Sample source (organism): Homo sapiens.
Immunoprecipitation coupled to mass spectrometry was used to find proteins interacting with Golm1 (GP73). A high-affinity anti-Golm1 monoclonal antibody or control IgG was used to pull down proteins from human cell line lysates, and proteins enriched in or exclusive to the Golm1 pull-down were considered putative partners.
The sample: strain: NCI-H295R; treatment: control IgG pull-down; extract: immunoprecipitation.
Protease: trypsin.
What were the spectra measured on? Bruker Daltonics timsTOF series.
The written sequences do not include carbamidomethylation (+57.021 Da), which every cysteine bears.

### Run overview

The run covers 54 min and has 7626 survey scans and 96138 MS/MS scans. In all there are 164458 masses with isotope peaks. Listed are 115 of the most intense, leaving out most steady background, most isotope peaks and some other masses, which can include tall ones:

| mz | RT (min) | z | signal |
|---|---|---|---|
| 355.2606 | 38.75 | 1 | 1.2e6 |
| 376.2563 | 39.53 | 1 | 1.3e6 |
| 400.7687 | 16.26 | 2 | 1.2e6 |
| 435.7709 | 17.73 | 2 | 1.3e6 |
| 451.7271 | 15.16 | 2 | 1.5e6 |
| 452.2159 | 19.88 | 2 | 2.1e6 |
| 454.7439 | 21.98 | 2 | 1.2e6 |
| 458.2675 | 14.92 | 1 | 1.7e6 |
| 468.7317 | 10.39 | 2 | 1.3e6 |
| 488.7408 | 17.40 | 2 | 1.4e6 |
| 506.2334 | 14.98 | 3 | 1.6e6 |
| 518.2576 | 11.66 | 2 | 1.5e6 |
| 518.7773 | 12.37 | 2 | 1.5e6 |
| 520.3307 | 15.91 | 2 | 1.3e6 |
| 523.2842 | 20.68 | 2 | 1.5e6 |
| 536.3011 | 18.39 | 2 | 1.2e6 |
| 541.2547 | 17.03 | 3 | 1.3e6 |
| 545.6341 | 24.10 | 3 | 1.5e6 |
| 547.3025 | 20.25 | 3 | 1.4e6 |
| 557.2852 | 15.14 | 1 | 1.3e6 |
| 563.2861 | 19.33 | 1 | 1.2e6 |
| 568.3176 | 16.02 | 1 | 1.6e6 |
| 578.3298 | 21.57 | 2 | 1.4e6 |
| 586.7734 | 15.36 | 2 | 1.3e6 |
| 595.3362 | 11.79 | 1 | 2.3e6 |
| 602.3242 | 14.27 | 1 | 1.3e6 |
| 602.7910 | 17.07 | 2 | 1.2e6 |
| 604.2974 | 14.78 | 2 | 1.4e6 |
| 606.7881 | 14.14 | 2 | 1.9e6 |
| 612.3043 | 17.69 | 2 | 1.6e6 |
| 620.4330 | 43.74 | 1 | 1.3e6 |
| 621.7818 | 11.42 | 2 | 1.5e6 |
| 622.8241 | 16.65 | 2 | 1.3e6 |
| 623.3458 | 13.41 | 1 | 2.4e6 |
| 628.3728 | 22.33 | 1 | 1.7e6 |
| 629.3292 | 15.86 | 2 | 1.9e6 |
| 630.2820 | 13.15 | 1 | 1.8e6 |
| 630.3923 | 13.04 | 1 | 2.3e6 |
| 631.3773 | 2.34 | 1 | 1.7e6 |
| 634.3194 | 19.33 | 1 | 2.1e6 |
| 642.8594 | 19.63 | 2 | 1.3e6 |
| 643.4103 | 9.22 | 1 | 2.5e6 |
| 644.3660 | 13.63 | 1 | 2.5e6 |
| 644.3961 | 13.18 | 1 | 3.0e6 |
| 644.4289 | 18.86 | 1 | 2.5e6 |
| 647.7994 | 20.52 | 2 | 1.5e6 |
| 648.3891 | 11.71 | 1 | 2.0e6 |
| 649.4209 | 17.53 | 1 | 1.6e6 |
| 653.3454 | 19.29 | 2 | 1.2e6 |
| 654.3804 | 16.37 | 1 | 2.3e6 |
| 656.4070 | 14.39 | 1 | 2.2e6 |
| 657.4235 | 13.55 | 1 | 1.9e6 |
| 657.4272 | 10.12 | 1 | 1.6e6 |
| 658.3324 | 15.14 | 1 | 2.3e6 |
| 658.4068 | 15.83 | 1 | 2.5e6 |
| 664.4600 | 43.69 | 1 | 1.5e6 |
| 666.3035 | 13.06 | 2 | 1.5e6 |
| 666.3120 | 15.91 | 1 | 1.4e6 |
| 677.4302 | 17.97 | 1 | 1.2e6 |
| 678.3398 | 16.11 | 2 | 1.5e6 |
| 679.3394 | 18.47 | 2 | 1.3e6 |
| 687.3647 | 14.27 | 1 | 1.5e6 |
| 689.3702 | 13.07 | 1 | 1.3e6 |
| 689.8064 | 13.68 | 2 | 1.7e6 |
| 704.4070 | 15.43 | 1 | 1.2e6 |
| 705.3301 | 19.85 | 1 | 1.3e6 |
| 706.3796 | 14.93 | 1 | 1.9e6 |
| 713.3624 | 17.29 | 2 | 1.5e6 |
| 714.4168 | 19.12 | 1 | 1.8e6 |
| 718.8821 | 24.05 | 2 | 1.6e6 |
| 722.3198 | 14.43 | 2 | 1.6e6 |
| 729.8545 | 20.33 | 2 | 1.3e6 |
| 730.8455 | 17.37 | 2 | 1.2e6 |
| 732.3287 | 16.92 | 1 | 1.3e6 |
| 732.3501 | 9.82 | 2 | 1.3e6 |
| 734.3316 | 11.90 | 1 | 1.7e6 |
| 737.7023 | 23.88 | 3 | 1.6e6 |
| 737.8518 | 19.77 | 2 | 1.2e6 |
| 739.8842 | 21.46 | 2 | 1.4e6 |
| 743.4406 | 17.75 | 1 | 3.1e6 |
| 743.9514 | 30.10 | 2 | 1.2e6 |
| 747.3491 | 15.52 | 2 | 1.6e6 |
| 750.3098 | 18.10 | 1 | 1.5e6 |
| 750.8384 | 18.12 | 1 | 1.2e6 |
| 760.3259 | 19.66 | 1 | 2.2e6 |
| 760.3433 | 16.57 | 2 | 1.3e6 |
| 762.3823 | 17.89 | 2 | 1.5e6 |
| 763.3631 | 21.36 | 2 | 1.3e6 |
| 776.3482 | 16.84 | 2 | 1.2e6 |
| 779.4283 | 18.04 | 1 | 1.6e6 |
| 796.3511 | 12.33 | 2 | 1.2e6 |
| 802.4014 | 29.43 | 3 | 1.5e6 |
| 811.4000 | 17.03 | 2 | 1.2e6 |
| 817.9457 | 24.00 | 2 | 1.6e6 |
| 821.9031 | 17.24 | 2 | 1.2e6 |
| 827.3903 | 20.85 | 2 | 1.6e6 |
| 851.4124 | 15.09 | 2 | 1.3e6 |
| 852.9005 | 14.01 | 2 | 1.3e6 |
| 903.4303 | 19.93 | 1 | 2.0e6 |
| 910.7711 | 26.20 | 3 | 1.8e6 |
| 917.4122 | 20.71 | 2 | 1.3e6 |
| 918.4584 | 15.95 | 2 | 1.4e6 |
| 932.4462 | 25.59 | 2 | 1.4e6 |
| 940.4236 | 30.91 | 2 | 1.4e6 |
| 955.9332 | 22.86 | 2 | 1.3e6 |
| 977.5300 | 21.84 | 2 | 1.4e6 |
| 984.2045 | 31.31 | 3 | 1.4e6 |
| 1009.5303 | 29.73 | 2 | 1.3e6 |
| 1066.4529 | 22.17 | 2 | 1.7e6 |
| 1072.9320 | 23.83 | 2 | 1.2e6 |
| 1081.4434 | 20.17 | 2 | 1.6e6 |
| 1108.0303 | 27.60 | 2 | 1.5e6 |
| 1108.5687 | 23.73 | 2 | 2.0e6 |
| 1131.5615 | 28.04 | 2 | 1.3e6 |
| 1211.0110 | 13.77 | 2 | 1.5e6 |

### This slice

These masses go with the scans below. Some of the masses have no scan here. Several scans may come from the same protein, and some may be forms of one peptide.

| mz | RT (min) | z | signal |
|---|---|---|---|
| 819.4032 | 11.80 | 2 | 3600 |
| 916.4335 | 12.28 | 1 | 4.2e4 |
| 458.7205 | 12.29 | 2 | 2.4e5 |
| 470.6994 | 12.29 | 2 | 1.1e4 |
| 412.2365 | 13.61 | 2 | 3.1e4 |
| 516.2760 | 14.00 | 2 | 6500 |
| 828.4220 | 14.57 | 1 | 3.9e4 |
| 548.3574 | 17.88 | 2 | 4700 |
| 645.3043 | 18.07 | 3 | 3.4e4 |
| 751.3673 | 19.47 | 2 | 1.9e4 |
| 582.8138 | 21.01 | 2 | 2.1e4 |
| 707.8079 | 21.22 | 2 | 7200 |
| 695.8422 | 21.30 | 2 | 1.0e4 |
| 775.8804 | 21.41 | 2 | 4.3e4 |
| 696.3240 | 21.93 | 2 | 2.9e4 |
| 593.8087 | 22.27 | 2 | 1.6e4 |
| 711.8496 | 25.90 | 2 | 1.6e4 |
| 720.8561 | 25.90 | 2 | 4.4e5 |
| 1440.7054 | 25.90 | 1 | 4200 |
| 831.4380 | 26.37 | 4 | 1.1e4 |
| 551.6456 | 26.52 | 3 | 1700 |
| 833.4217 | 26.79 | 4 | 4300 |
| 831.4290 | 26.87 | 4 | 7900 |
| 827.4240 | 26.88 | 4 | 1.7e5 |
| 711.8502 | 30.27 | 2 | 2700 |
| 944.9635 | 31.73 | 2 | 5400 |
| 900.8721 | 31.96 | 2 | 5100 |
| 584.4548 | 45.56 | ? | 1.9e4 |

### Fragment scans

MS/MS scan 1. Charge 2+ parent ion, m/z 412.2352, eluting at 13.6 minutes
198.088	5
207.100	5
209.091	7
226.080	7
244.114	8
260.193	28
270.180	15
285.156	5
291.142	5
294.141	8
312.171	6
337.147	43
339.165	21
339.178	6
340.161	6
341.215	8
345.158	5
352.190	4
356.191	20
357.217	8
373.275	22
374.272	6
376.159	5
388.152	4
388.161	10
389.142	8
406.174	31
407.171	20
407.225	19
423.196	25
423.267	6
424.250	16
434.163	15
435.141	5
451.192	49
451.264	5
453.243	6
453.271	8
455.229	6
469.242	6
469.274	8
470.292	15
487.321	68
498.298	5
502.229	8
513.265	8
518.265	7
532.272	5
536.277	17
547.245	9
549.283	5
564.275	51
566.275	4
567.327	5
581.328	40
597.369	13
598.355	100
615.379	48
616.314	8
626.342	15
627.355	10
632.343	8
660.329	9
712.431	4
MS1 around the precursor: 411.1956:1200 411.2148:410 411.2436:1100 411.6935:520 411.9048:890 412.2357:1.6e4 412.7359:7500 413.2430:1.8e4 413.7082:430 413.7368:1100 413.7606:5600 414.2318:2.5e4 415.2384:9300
Plausible peptides:
* [Gln->pyro-Glu]-QPQGGILK (prob. 95%)
Peak identities: 209.09 [b2]; 260.19 [y2]; 337.15 [b3]; 340.16 [PQGG internal]; 341.22 [GGIL internal]; 356.19 [QGGI internal]; 373.28 [y3]; 376.16 [b4-H2O]; 423.20 [a5]; 434.16 [b5-NH3]; 451.19 [b5]; 453.24 [PQGGI internal]; 470.29 [y5-NH3]; 487.32 [y5]; 536.28 [a6]; 547.25 [b6-NH3]; 564.28 [b6]; 598.36 [y6-NH3]; 615.38 [y6]; 660.33 [b7-NH3]; 712.43 [y7]

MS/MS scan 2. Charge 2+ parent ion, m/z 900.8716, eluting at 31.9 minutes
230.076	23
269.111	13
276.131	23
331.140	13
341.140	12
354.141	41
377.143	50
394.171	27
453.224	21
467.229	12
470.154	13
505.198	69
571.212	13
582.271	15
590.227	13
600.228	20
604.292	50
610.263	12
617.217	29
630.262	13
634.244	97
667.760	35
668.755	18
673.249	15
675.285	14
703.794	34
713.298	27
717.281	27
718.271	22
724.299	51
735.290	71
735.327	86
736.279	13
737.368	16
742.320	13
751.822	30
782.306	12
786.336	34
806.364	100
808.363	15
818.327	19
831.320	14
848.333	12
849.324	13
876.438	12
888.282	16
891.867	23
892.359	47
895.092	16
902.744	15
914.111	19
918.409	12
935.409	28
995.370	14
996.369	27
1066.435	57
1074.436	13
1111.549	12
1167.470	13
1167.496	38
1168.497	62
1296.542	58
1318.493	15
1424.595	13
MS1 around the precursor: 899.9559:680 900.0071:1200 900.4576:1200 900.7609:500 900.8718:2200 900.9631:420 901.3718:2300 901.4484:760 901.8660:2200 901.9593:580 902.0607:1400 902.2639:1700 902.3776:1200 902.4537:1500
Plausible peptides:
* DNFQETMEAMHIMGF (prob. 99%)
Peak identities: 230.08 [b2]; 276.13 [FQ internal]; 354.14 [y3]; 377.14 [b3]; 453.22 [AMHI internal]; 467.23 [y4]; 505.20 [b4]; 604.29 [y5]; 617.22 [b5-NH3]; 634.24 [b5]; 667.76 [b11²⁺]; 703.79 [y12-H2O²⁺]; 717.28 [b6-H2O]; 718.27 [b6-NH3]; 724.30 [b12²⁺]; 735.29 [b6]; 735.33 [y6]; 786.34 [y13²⁺]; 806.36 [y7]; 818.33 [b14²⁺]; 891.87 [parent-H2O²⁺]; 892.36 [parent-NH3²⁺]; 935.41 [y8]; 995.37 [b8]; 1066.44 [y9]; 1167.50 [y10]; 1296.54 [y11]; 1424.60 [y12]

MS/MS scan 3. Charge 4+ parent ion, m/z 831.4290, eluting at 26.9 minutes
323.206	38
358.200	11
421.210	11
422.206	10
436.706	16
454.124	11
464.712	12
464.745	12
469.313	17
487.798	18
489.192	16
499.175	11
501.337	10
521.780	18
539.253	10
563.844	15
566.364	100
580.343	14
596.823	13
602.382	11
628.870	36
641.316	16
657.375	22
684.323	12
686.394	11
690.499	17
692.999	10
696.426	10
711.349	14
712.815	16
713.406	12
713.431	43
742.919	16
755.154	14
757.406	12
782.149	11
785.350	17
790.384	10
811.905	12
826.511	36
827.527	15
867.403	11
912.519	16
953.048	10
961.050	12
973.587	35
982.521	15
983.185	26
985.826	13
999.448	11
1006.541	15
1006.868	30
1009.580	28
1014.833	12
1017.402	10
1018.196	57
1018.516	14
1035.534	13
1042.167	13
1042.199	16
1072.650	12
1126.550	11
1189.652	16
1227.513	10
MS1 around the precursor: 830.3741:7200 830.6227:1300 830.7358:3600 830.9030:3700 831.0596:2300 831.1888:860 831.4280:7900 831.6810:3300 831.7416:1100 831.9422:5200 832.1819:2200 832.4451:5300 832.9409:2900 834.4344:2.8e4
Plausible peptides:
* TVAPSTCSKPTCPP[Oxidation]PELLGGPSVFIFPPKPK (prob. 5%)
* TVAP[Oxidation]STCSKPTCPPPELLGGPSVFIFPPKPK (prob. 5%)
* TVAPSTCSKP[Oxidation]TCPPPELLGGPSVFIFPPKPK (prob. 5%)
* TVAPSTCSKPTCP[Oxidation]PPELLGGPSVFIFPPKPK (prob. 5%)
* something else (prob. 80%)
Localization is not certain.
Peak identities for the first candidate: 323.21 [PPK internal]; 469.31 [y4]; 566.36 [y5]; 580.34 [y10²⁺]; 628.87 [y11²⁺]; 657.38 [y12²⁺]; 713.43 [y6]; 826.51 [y7]; 973.59 [y8]; 1072.65 [y9]

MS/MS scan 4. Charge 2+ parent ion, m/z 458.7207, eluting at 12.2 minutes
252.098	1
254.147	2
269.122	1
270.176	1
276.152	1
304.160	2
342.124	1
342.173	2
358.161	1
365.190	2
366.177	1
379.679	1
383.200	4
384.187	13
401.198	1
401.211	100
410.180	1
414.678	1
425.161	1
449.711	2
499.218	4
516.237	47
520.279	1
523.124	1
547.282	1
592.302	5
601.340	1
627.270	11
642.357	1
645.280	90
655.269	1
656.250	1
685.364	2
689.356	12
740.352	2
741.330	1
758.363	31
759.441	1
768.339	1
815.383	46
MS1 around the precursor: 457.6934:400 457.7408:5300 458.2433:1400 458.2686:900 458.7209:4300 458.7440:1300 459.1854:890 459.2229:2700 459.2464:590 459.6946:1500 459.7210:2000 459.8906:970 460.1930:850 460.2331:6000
Plausible peptides:
* TGLEDPER (prob. 99%)
Peak identities: 254.15 [b3-H2O]; 304.16 [y2]; 358.16 [LED internal]; 383.20 [y3-H2O]; 384.19 [y3-NH3]; 401.20 [b4]; 401.21 [y3]; 449.71 [parent-H2O²⁺]; 516.24 [y4]; 627.27 [y5-H2O]; 645.28 [y5]; 740.35 [y6-H2O]; 741.33 [y6-NH3]; 758.36 [y6]; 815.38 [y7]

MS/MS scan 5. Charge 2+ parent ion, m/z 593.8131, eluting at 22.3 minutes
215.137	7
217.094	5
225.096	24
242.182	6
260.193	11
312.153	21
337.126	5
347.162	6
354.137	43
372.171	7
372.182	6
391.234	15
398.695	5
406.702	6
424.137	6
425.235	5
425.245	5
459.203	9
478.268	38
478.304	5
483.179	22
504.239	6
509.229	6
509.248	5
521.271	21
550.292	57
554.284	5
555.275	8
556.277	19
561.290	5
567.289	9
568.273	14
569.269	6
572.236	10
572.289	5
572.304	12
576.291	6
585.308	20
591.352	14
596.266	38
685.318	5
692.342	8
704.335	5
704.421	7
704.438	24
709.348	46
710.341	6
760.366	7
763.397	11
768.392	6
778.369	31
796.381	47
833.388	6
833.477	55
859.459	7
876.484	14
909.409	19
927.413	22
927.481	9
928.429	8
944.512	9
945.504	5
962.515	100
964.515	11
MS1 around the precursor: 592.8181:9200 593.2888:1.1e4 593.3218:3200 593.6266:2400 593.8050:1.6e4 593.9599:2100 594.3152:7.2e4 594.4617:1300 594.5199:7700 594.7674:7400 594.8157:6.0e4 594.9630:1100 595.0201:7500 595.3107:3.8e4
Plausible peptides:
* SHEEILSMLK (prob. 90%)
Peak identities: 225.10 [b2]; 260.19 [y2]; 354.14 [b3]; 391.23 [y3]; 398.70 [b7²⁺]; 478.27 [y4]; 483.18 [b4]; 509.23 [HEEI internal]; 550.29 [y9²⁺]; 568.27 [a5]; 591.35 [y5]; 596.27 [b5]; 704.44 [y6]; 709.35 [b6]; 778.37 [b7-H2O]; 796.38 [b7]; 833.48 [y7]; 909.41 [b8-H2O]; 927.41 [b8]; 944.51 [y8-H2O]; 945.50 [y8-NH3]; 962.52 [y8]

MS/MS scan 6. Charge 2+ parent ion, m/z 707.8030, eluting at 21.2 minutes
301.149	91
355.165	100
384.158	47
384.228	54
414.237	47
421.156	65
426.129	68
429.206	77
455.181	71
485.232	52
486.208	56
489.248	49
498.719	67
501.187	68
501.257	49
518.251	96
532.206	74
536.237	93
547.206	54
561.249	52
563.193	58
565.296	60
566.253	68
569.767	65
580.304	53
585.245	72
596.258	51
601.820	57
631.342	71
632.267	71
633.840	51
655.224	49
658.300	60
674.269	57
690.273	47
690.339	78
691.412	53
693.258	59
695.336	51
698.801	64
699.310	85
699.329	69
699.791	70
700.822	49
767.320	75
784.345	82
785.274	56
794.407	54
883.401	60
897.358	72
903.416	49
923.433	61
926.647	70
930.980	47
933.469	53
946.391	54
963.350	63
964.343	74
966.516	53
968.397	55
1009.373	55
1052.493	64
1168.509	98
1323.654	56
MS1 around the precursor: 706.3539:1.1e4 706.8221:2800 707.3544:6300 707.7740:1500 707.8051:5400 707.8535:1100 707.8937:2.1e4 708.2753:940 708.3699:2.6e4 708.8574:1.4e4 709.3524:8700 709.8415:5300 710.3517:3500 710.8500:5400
Plausible peptides:
* GDEVMVELAENGK plus an aluminium ion in place of three protons (+23.958 Da), site not determined (prob. 40%)
* something else (prob. 60%)
Peak identities: 301.15 [y3-NH3]; 384.16 [y7-NH3²⁺]; 429.21 [y4-H2O]; 498.72 [y9-H2O²⁺]; 518.25 [y5]; 532.21 [b5]; 631.34 [y6]; 698.80 [parent-H2O²⁺]; 767.32 [y7-NH3]; 784.35 [y7]; 883.40 [y8]; 897.36 [b8]; 968.40 [b9]

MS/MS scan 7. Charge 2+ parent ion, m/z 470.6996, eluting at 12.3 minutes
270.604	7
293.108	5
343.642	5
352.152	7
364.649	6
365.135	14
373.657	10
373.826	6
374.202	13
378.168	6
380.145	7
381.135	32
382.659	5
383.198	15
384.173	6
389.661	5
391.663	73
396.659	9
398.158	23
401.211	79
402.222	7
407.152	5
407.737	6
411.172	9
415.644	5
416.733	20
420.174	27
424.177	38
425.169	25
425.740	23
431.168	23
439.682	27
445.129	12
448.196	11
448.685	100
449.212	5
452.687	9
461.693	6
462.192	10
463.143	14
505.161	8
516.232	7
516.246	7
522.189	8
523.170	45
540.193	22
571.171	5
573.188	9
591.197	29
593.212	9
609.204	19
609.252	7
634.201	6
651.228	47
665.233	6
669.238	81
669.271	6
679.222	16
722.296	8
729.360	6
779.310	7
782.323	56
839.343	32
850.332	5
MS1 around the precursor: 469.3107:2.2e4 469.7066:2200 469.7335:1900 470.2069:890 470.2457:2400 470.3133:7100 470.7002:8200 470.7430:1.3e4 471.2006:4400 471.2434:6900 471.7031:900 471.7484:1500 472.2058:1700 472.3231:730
Against scan 4, this peptide measures about 23.96 Da heavier. The peaks in common include scan 4's y3 and y4. Moved by the same mass: that scan's y5 to 669.24, y6 to 782.32, y7 to 839.34.
Plausible peptides:
* TGLEDPER plus an aluminium ion in place of three protons (+23.958 Da), site not determined (prob. 90%)
Peak identities: 382.66 [y6-H2O²⁺]; 383.20 [y3-H2O]; 391.66 [y6²⁺]; 401.21 [y3]; 407.15 [b4-H2O]; 411.17 [y7-H2O²⁺]; 420.17 [y7²⁺]; 461.69 [parent-H2O²⁺]; 462.19 [parent-NH3²⁺]; 516.25 [y4]; 540.19 [b5]; 651.23 [y5-H2O]; 669.24 [y5]; 782.32 [y6]; 839.34 [y7]

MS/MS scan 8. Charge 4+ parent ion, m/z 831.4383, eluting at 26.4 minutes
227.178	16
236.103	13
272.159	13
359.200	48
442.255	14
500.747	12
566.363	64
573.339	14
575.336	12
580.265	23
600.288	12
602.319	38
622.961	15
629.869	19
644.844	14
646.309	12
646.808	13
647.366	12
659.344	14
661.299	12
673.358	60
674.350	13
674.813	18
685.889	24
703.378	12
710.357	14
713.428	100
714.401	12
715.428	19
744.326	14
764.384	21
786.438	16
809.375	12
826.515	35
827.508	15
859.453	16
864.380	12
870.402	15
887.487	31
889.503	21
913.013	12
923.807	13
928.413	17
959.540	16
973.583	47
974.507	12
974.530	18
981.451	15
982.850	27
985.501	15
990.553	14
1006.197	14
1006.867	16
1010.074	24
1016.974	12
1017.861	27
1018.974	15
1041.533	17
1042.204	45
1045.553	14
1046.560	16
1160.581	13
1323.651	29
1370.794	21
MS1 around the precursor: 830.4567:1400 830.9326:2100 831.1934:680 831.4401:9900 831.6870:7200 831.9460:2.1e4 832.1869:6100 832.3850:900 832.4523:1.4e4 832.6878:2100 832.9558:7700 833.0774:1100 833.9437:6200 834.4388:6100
Plausible peptides:
* TVAP[Oxidation]STCSKPTCPPPELLGGPSVFIFPPKPK (prob. 5%)
* TVAPSTCSKP[Oxidation]TCPPPELLGGPSVFIFPPKPK (prob. 5%)
* TVAPSTCSKPTCP[Oxidation]PPELLGGPSVFIFPPKPK (prob. 5%)
* TVAPSTCSKPTCPP[Oxidation]PELLGGPSVFIFPPKPK (prob. 5%)
* something else (prob. 80%)
Localization is not certain.
Peak identities for the first candidate: 272.16 [b3]; 566.36 [y5]; 685.89 [y13²⁺]; 713.43 [y6]; 826.52 [y7]; 973.58 [y8]; 1017.86 [y28³⁺]; 1041.53 [y29³⁺]; 1370.79 [y13]

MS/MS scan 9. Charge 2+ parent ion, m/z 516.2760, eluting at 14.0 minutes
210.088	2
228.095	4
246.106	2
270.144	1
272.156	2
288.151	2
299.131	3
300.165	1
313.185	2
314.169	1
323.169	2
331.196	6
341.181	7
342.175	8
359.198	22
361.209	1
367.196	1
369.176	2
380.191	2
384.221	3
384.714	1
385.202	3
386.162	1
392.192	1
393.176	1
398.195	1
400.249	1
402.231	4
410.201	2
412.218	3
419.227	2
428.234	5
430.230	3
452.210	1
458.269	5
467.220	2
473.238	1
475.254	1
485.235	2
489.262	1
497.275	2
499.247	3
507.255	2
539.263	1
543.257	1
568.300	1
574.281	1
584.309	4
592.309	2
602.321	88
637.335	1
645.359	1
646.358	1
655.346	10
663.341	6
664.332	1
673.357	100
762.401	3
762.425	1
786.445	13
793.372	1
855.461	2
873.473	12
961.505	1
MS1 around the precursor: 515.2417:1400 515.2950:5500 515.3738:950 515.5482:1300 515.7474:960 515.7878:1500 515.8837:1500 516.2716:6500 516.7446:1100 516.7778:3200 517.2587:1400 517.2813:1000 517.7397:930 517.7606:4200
Plausible peptides:
* ASSLASGVPSR (prob. 99%)
Peak identities: 228.10 [b3-H2O]; 246.11 [b3]; 331.20 [a4]; 341.18 [b4-H2O]; 342.18 [y3-NH3]; 359.20 [b4]; 402.23 [a5]; 412.22 [b5-H2O]; 428.23 [y9-H2O²⁺]; 430.23 [b5]; 458.27 [y4]; 497.28 [y5-H2O]; 499.25 [b6-H2O]; 574.28 [b7]; 584.31 [y6-H2O]; 602.32 [y6]; 645.36 [a8]; 655.35 [b8-H2O]; 673.36 [b8]; 786.45 [y8]; 855.46 [y9-H2O]; 873.47 [y9]

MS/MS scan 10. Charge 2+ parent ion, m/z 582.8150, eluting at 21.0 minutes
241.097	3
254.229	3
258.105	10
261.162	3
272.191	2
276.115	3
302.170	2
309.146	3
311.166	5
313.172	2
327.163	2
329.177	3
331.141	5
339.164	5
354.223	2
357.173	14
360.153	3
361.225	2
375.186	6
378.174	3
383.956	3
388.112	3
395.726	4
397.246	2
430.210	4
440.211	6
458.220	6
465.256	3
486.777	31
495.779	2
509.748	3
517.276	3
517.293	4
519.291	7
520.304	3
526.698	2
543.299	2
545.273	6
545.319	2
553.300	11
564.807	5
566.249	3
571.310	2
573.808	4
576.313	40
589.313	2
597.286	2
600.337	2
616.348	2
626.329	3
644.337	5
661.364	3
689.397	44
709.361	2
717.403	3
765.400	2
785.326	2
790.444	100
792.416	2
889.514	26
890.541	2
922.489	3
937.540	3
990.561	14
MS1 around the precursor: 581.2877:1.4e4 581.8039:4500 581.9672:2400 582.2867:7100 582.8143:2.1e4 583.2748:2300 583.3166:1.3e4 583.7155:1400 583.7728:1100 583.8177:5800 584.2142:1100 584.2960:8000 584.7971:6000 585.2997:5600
Plausible peptides:
* SSTVTLGCLVK (prob. 99%)
Peak identities: 258.11 [b3-H2O]; 276.12 [b3]; 302.17 [TVT internal]; 331.14 [LGC internal]; 357.17 [b4-H2O]; 375.19 [b4]; 395.73 [y7²⁺]; 430.21 [GCLV internal]; 458.22 [b5-H2O]; 486.78 [y9-H2O²⁺]; 495.78 [y9²⁺]; 519.29 [y4]; 571.31 [b6-H2O]; 573.81 [parent-H2O²⁺]; 576.31 [y5]; 589.31 [b6]; 689.40 [y6]; 790.44 [y7]; 889.51 [y8]; 990.56 [y9]

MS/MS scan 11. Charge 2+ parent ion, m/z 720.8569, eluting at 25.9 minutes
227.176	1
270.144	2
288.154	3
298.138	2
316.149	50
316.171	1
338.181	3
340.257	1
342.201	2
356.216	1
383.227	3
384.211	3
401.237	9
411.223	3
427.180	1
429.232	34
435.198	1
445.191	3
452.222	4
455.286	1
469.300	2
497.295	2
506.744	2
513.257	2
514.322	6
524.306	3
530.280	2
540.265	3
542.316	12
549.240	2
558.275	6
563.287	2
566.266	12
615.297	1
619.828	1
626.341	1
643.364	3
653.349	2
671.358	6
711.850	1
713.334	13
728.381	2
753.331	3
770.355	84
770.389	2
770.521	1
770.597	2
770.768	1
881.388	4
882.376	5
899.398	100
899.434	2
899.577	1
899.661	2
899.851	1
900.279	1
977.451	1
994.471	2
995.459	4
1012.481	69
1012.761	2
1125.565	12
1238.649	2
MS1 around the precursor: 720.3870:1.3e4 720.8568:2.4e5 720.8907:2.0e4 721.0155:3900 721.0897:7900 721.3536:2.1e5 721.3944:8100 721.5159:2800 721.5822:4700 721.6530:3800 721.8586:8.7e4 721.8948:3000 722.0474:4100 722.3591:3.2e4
Plausible peptides:
* SDLLLEGFNNYR (prob. 99%)
Peak identities: 227.18 [LL internal]; 288.15 [a3]; 298.14 [b3-H2O]; 316.15 [b3]; 338.18 [y2]; 340.26 [LLL internal]; 342.20 [DLL internal]; 356.22 [LLE internal]; 401.24 [a4]; 411.22 [b4-H2O]; 429.23 [b4]; 435.20 [y3-NH3]; 452.22 [y3]; 455.29 [DLLL internal]; 469.30 [LLLE internal]; 506.74 [y8²⁺]; 514.32 [a5]; 524.31 [b5-H2O]; 542.32 [b5]; 549.24 [y4-NH3]; 563.29 [y9²⁺]; 566.27 [y4]; 619.83 [y10²⁺]; 643.36 [a6]; 653.35 [b6-H2O]; 671.36 [b6]; 711.85 [parent-H2O²⁺]; 713.33 [y5]; 728.38 [b7]; 753.33 [y6-NH3]; 770.36 [y6]; 881.39 [y7-H2O]; 882.38 [y7-NH3]; 899.40 [y7]; 994.47 [y8-H2O]; 995.46 [y8-NH3]; 1012.48 [y8]; 1125.57 [y9]; 1238.65 [y10]

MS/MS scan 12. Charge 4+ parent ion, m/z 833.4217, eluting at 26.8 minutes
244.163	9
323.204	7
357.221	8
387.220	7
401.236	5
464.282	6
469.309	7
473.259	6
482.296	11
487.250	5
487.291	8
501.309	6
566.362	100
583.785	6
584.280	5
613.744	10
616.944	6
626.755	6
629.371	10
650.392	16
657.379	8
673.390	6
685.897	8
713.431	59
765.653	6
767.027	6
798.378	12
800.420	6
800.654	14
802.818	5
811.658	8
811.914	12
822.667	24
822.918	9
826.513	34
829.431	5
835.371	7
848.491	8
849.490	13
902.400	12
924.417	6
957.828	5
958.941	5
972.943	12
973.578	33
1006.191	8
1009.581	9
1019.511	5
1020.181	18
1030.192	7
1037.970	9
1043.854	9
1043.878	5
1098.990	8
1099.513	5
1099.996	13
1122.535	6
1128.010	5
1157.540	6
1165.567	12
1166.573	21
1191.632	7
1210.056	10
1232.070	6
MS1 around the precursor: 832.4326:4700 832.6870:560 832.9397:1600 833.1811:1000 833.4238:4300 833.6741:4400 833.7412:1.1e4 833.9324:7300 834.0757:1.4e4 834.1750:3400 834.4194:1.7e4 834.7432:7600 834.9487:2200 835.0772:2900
Plausible peptides:
* TVAPSTCSKPTCPPPELLGGPSVFIFPPKPK, carrying an aluminium ion in place of three protons (+23.958 Da) at an undetermined site (prob. 40%)
* something else (prob. 60%)
Peak identities: 244.16 [y2]; 323.20 [PPK internal]; 357.22 [y6²⁺]; 469.31 [y4]; 487.29 [y8²⁺]; 566.36 [y5]; 657.38 [y12²⁺]; 685.90 [y13²⁺]; 713.43 [y6]; 800.42 [y22³⁺]; 826.51 [y7]; 924.42 [b17²⁺]; 973.58 [y8]; 1037.97 [b20²⁺]

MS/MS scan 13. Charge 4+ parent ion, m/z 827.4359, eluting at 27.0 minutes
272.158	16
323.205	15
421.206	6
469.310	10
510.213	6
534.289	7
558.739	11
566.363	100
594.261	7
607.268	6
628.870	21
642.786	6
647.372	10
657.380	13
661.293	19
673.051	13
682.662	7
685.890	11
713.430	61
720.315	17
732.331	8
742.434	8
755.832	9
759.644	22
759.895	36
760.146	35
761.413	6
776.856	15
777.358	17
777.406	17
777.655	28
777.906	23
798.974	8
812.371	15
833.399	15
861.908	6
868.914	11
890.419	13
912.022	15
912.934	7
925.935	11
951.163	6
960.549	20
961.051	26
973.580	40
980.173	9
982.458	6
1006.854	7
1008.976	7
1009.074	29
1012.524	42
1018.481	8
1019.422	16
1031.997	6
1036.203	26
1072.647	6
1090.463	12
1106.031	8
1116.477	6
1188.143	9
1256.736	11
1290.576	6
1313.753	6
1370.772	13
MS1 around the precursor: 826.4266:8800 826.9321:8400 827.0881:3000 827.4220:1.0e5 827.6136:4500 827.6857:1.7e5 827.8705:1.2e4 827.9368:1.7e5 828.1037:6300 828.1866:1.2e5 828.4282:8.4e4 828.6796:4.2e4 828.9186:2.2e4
Plausible peptides:
* TVAPSTCSKPTCPPPELLGGPSVFIFPPKPK (prob. 99%)
Peak identities: 272.16 [b3]; 323.21 [PPK internal]; 421.21 [PPPE internal]; 469.31 [y4]; 534.29 [PPPEL internal]; 566.36 [y5]; 628.87 [y11²⁺]; 647.37 [PPPELL internal]; 657.38 [y12²⁺]; 661.29 [PSTCSK internal]; 673.05 [y19³⁺]; 685.89 [y13²⁺]; 713.43 [y6]; 742.43 [y14²⁺]; 759.64 [y28⁴⁺]; 759.90 [y28⁴⁺ isotope]; 760.15 [y28⁴⁺ 2nd isotope]; 777.41 [y29⁴⁺]; 777.66 [y29⁴⁺ isotope]; 777.91 [y29⁴⁺ 2nd isotope]; 798.97 [y15²⁺]; 912.02 [y17²⁺]; 951.16 [y26³⁺]; 960.55 [y18²⁺]; 961.05 [y18²⁺ isotope]; 973.58 [y8]; 980.17 [y27³⁺]; 1009.07 [y19²⁺]; 1012.52 [y28³⁺]; 1036.20 [y29³⁺]; 1072.65 [y9]; 1188.14 [y22²⁺]; 1256.74 [y11]; 1290.58 [b12]; 1313.75 [y12]; 1370.77 [y13]

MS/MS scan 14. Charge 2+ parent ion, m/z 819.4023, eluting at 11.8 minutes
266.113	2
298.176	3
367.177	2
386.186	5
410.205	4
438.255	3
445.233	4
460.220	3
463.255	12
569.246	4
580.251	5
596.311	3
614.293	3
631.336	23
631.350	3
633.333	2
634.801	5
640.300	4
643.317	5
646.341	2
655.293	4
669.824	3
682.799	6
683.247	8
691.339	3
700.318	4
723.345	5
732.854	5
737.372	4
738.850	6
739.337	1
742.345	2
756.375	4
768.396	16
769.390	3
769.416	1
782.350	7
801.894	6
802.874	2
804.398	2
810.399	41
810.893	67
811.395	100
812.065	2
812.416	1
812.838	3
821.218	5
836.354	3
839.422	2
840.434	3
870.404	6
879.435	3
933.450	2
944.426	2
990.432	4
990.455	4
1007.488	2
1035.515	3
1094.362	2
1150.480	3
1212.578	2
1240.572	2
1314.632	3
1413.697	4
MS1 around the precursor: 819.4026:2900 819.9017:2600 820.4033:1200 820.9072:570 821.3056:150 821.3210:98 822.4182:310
Plausible peptides:
* QPVTCNVAHPATNTK (prob. 70%)
* something else (prob. 30%)
Peak identities: 298.18 [PVT internal]; 445.23 [y4-H2O]; 463.26 [y4]; 569.25 [b5-NH3]; 631.34 [y6]; 700.32 [b6]; 768.40 [y7]; 782.35 [b7-NH3]; 810.40 [parent-H2O²⁺]; 810.89 [parent-NH3²⁺]; 811.40 [parent-NH3²⁺ isotope]; 839.42 [y8]; 870.40 [b8]; 990.46 [b9-NH3]; 1007.49 [b9]; 1035.52 [y10-NH3]; 1212.58 [y11]

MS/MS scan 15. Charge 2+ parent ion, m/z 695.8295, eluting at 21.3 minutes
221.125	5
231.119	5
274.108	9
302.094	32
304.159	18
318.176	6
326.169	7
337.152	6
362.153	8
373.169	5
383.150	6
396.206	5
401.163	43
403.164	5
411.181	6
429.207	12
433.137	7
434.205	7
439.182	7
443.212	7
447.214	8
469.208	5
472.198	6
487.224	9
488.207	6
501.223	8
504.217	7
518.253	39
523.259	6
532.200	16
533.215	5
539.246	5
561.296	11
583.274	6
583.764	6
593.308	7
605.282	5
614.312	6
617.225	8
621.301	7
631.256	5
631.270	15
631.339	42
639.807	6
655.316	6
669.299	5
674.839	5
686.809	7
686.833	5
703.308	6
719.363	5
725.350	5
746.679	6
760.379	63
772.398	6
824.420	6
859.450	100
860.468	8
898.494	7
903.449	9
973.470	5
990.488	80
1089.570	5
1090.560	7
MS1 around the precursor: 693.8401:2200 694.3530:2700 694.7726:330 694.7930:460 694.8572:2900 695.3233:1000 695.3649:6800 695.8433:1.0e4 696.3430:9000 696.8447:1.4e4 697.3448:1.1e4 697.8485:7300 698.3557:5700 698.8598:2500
Plausible peptides:
* GDEVMVELAENGK (prob. 99%)
Peak identities: 274.11 [a3]; 302.09 [b3]; 318.18 [y3]; 373.17 [a4]; 383.15 [b4-H2O]; 401.16 [b4]; 429.21 [y4-H2O]; 443.21 [ELAE internal]; 447.21 [y4]; 487.22 [y9-NH3²⁺]; 501.22 [y5-NH3]; 518.25 [y5]; 532.20 [b5]; 614.31 [y6-NH3]; 631.27 [b6]; 631.34 [y6]; 686.83 [parent-H2O²⁺]; 760.38 [y7]; 859.45 [y8]; 973.47 [y9-NH3]; 990.49 [y9]; 1089.57 [y10]

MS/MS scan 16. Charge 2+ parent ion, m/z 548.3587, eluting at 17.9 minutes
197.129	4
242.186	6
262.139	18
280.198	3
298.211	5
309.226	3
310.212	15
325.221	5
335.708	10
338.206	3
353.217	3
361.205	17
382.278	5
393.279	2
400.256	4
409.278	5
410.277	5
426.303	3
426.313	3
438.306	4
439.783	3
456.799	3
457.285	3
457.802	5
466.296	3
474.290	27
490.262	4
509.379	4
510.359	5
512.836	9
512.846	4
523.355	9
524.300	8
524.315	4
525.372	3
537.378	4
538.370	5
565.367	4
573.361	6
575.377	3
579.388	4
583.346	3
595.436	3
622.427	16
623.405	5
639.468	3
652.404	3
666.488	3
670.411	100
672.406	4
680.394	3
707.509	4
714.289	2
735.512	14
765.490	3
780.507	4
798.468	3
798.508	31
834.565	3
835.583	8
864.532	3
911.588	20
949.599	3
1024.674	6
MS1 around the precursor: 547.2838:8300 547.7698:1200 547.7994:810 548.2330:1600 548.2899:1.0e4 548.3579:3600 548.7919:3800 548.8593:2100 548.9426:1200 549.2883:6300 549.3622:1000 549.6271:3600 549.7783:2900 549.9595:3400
Plausible peptides:
* AIIKPVIVDK (prob. 99%)
Peak identities: 197.13 [PV internal]; 242.19 [IK internal]; 262.14 [y2]; 280.20 [b3-H2O]; 298.21 [b3]; 310.21 [PVI internal]; 325.22 [KPV internal]; 335.71 [y6²⁺]; 361.21 [y3]; 409.28 [b4-NH3]; 426.30 [b4]; 438.31 [IKPV internal]; 466.30 [b9-H2O²⁺]; 474.29 [y4]; 512.85 [y9²⁺]; 523.36 [b5]; 573.36 [y5]; 622.43 [b6]; 652.40 [y6-H2O]; 670.41 [y6]; 735.51 [b7]; 780.51 [y7-H2O]; 798.51 [y7]; 834.57 [b8]; 911.59 [y8]; 949.60 [b9]; 1024.67 [y9]

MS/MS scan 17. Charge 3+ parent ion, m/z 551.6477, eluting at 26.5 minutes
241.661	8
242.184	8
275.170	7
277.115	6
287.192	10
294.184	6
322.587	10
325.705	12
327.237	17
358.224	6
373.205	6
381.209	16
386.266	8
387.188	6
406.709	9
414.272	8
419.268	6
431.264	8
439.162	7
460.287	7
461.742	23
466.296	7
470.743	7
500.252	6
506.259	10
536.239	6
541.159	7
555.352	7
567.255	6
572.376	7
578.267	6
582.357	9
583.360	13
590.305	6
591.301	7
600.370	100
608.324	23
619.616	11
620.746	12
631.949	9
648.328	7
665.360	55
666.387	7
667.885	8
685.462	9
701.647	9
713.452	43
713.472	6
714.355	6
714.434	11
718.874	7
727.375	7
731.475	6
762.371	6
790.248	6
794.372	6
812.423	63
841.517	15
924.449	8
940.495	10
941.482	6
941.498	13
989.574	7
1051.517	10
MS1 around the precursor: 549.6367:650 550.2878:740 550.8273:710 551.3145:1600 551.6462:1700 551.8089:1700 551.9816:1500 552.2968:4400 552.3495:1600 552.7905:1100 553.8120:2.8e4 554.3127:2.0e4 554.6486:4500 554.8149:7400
Plausible peptides:
* KVVSSVLQFGNISFK (prob. 99%)
Peak identities: 294.18 [y2]; 327.24 [b3]; 373.21 [VVSS internal]; 381.21 [y3]; 414.27 [b4]; 461.74 [y8-H2O²⁺]; 470.74 [y8²⁺]; 572.38 [a6]; 582.36 [b6-H2O]; 600.37 [b6]; 648.33 [y6-NH3]; 665.36 [y6]; 685.46 [a7]; 713.45 [b7]; 812.42 [y7]; 841.52 [b8]; 940.50 [y8]

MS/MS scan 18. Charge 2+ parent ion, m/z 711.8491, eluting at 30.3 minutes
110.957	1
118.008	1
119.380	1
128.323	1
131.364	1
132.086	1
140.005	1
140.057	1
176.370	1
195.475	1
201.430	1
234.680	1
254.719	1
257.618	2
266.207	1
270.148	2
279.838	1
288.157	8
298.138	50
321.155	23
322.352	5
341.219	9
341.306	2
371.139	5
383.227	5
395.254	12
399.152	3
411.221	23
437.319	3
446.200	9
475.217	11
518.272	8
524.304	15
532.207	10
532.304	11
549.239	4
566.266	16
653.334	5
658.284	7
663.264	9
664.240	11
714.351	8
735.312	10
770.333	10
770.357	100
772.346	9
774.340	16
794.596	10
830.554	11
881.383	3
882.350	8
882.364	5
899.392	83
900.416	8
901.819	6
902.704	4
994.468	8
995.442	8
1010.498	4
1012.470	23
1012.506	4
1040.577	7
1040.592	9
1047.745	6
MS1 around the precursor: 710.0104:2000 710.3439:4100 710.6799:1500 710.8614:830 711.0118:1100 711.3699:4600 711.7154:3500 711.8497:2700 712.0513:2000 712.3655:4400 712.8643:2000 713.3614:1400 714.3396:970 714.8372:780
Plausible peptides:
* SD[Dehydrated]LLLEGFNNYR (prob. 25%)
* S[Dehydrated]DLLLEGFNNYR (prob. 15%)
* something else (prob. 60%)
Localization is not certain.
Peak identities for the first candidate: 270.15 [a3]; 298.14 [b3]; 321.16 [y2-NH3]; 383.23 [a4]; 411.22 [b4]; 524.30 [b5]; 549.24 [y4-NH3]; 566.27 [y4]; 770.36 [y6]; 881.38 [y7-H2O]; 882.36 [y7-NH3]; 899.39 [y7]; 994.47 [y8-H2O]; 995.44 [y8-NH3]; 1012.47 [y8]

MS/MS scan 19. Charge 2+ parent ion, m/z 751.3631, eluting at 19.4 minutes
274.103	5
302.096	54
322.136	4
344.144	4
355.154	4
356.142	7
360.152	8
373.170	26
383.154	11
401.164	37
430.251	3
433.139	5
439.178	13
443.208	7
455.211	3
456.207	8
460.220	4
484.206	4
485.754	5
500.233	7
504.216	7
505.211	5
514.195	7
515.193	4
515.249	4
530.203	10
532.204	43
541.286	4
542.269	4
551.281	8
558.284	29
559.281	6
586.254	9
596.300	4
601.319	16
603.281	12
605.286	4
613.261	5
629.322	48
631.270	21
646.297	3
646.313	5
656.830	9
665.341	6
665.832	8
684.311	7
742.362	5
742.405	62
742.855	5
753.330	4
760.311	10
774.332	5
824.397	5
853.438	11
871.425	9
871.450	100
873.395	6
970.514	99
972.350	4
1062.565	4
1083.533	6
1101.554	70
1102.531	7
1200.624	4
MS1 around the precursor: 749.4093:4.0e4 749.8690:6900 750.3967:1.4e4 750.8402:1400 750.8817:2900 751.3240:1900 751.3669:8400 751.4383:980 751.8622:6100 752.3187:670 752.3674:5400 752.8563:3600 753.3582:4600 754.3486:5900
Compared with scan 15, this peptide measures about 111.07 Da heavier. Recurring here: that scan's b3, b4, b5 and b6. Moved by the same mass: that scan's y4 to 558.28 (y5 here), y5 to 629.32 (y6 here), y6 to 742.41 (y7 here), y7 to 871.45 (y8 here), y8 to 970.51 (y9 here).
Plausible peptides:
* GDEVMVELAEN[Ammonia-loss]GKK (prob. 70%)
* something else (prob. 30%)
Peak identities: 274.10 [a3]; 302.10 [b3]; 344.14 [DEV internal]; 373.17 [a4]; 383.15 [b4-H2O]; 401.16 [b4]; 443.21 [ELAE internal]; 514.20 [b5-H2O]; 532.20 [b5]; 542.27 [y10-H2O²⁺]; 551.28 [y10²⁺]; 558.28 [y5]; 613.26 [b6-H2O]; 629.32 [y6]; 631.27 [b6]; 665.34 [y12²⁺]; 742.41 [y7]; 760.31 [b7]; 853.44 [y8-H2O]; 871.45 [y8]; 873.40 [b8]; 970.51 [y9]; 1083.53 [y10-H2O]; 1101.55 [y10]; 1200.62 [y11]

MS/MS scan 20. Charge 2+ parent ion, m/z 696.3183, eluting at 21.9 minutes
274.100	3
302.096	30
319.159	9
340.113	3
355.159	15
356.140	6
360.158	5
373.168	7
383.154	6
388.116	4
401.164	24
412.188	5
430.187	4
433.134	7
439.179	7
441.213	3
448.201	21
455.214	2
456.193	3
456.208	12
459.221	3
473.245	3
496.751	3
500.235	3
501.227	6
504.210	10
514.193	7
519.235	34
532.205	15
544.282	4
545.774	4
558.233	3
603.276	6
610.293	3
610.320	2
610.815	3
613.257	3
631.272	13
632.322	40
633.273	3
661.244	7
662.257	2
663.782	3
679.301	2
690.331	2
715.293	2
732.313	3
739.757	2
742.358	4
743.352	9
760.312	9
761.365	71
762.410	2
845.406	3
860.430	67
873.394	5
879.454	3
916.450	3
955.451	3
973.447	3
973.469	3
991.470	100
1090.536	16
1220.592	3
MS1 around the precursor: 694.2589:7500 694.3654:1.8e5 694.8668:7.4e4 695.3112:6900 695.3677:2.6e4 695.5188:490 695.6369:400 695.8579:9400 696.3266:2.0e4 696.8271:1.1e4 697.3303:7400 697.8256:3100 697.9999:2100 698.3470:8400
Relative to scan 15, this peptide measures about 0.98 Da heavier. Shared peaks include that scan's b3, b4, b5 and b6. Shifted by that mass: scan 15's y3 to 319.16, y4 to 448.20, y5 to 519.24, y6 to 632.32, y7 to 761.37.
Plausible peptides:
* GDEVMVELAEN[Deamidated]GK (prob. 95%)
Peak identities: 274.10 [a3]; 302.10 [b3]; 319.16 [y3]; 360.16 [EVM internal]; 373.17 [a4]; 383.15 [b4-H2O]; 401.16 [b4]; 430.19 [y4-H2O]; 448.20 [y4]; 459.22 [EVMV internal]; 501.23 [y5-H2O]; 504.21 [a5]; 514.19 [b5-H2O]; 519.24 [y5]; 532.21 [b5]; 545.77 [y10²⁺]; 603.28 [a6]; 610.29 [y11²⁺]; 613.26 [b6-H2O]; 631.27 [b6]; 632.32 [y6]; 732.31 [a7]; 743.35 [y7-H2O]; 760.31 [b7]; 761.37 [y7]; 845.41 [a8]; 860.43 [y8]; 873.39 [b8]; 973.47 [y9-H2O]; 991.47 [y9]; 1090.54 [y10]

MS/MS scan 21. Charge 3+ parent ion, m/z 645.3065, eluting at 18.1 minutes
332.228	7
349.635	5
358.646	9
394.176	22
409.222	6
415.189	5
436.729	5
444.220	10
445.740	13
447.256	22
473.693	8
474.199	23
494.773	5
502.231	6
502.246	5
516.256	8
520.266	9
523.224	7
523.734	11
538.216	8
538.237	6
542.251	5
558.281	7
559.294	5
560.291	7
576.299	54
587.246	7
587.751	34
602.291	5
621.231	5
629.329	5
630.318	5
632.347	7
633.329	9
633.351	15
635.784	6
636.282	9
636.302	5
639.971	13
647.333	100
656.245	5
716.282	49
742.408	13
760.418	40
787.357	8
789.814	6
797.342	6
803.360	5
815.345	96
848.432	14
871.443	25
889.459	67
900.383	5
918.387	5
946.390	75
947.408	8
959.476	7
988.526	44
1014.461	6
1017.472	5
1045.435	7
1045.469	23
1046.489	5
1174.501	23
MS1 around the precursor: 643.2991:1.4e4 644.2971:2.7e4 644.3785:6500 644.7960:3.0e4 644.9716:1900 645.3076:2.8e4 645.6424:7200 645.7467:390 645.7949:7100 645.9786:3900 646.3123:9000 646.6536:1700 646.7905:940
Plausible peptides:
* EERGDEVMVELAEN[Deamidated]GKK (prob. 98%)
Peak identities: 332.23 [y3]; 349.64 [b6-H2O²⁺]; 358.65 [b6²⁺]; 415.19 [b3]; 436.73 [y8-NH3²⁺]; 447.26 [y4]; 473.69 [b8²⁺]; 494.77 [y9²⁺]; 523.22 [b9²⁺]; 558.28 [y5-H2O]; 560.29 [y10²⁺]; 576.30 [y5]; 587.25 [b5]; 587.75 [b10²⁺]; 602.29 [y16³⁺]; 629.33 [y6-H2O]; 630.32 [y6-NH3]; 635.78 [b11-NH3²⁺]; 636.28 [b11-NH3²⁺ isotope]; 647.33 [y6]; 716.28 [b6]; 742.41 [y7-H2O]; 760.42 [y7]; 787.36 [a7]; 797.34 [b7-H2O]; 815.35 [b7]; 871.44 [y8-H2O]; 889.46 [y8]; 946.39 [b8]; 988.53 [y9]; 1045.47 [b9]; 1174.50 [b10]

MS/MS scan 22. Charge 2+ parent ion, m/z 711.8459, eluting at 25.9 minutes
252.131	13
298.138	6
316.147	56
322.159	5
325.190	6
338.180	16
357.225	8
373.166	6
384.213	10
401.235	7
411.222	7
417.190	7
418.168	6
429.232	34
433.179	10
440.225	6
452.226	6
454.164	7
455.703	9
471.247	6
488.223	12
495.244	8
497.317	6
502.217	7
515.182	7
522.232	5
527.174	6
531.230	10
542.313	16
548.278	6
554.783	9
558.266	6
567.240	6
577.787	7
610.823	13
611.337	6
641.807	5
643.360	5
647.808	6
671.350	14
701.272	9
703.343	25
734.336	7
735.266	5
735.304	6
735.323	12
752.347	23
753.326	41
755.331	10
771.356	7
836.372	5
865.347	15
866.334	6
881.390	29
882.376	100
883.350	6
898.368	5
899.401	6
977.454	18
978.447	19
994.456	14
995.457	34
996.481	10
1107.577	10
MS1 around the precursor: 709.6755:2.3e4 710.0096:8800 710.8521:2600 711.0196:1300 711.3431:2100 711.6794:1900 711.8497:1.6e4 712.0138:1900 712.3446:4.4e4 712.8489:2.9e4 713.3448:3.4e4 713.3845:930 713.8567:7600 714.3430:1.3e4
Plausible peptides: not identified

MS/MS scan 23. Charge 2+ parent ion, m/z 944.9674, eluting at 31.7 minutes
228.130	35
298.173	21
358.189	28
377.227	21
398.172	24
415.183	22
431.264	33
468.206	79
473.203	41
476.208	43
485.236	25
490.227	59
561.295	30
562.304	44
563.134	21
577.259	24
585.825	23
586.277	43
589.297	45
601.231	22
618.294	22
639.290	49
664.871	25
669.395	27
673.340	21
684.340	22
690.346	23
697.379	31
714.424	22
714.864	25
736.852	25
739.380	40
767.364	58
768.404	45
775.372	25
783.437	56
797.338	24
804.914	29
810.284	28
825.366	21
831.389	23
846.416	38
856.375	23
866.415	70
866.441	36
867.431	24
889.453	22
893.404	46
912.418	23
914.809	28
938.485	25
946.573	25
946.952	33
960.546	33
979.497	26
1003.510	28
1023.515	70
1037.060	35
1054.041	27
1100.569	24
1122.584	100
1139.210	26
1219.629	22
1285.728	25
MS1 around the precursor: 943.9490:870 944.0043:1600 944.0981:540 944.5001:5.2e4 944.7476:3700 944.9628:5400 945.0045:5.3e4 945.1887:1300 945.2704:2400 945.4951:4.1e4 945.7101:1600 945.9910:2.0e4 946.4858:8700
Plausible peptides:
* INFDVTGYIVGANIETY (prob. 90%)
Peak identities: 473.20 [b4-NH3]; 490.23 [b4]; 589.30 [b5]; 639.29 [y5]; 690.35 [b6]; 767.36 [y7]; 866.42 [y8]; 893.40 [b8-NH3]; 979.50 [y9]; 1023.52 [b9]; 1122.58 [b10]

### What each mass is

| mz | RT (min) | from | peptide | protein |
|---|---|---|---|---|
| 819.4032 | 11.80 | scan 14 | QPVTCNVAHPATNTK (uncertain) | - |
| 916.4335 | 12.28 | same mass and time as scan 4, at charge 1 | TGLEDPER | MYH10 |
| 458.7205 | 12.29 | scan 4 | TGLEDPER | MYH10 |
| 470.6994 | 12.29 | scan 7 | TGLEDPER with an aluminium ion in place of three protons (+23.958 Da) (unlocalised) | MYH10 |
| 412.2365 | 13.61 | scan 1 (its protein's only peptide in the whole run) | [Gln->pyro-Glu]-QPQGGILK | CHN2 (rests on one peptide) |
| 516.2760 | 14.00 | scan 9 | ASSLASGVPSR | - |
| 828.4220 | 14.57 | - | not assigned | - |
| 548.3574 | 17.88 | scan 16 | AIIKPVIVDK | LUZP1 |
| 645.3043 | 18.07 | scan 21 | EERGDEVMVELAEN[Deamidated]GKK | MYH10 |
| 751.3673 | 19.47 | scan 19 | GDEVMVELAEN[Ammonia-loss]GKK (uncertain) | MYH10, if the peptide is right |
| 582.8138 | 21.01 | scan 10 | SSTVTLGCLVK | - |
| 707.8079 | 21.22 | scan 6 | GDEVMVELAENGK, carrying an aluminium ion in place of three protons (+23.958 Da) at an undetermined site (only a guess) | MYH10, if the peptide is right |
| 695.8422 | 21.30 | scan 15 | GDEVMVELAENGK | MYH10 |
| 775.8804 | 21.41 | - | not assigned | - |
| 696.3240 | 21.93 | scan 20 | GDEVMVELAEN[Deamidated]GK | MYH10 |
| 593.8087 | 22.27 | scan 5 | SHEEILSMLK | MYH10 |
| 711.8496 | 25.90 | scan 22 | not assigned | - |
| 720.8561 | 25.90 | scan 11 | SDLLLEGFNNYR | MYH10 |
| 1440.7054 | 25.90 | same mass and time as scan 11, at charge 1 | SDLLLEGFNNYR | MYH10 |
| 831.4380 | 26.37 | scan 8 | TVAP[Oxidation]STCSKPTCPPPELLGGPSVFIFPPKPK (only a guess) | - |
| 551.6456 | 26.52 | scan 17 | KVVSSVLQFGNISFK | MYH10 |
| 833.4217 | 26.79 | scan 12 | TVAPSTCSKPTCPPPELLGGPSVFIFPPKPK plus an aluminium ion in place of three protons (+23.958 Da), site not determined (only a guess) | - |
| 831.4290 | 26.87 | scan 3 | TVAPSTCSKPTCPP[Oxidation]PELLGGPSVFIFPPKPK (only a guess) | - |
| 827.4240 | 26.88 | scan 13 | TVAPSTCSKPTCPPPELLGGPSVFIFPPKPK | - |
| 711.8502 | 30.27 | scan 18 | SD[Dehydrated]LLLEGFNNYR (only a guess) | MYH10, if the peptide is right |
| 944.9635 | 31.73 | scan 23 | INFDVTGYIVGANIETY | MYH10 (or a close relative) |
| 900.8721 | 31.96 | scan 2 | DNFQETMEAMHIMGF | MYH10 |
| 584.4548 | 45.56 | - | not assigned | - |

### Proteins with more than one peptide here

- Scans 2, 4, 5, 7, 11, 15, 17, 20, 21 and 23: 8 peptides of Myosin-10 (MYH10, P35580). These scans cover residues 5-12, 52-68, 248-264, 297-308 and 324-362 of its 1976 residues. 1 of the peptides could also come from a close relative. Scans 6, 18 and 19 may belong here too.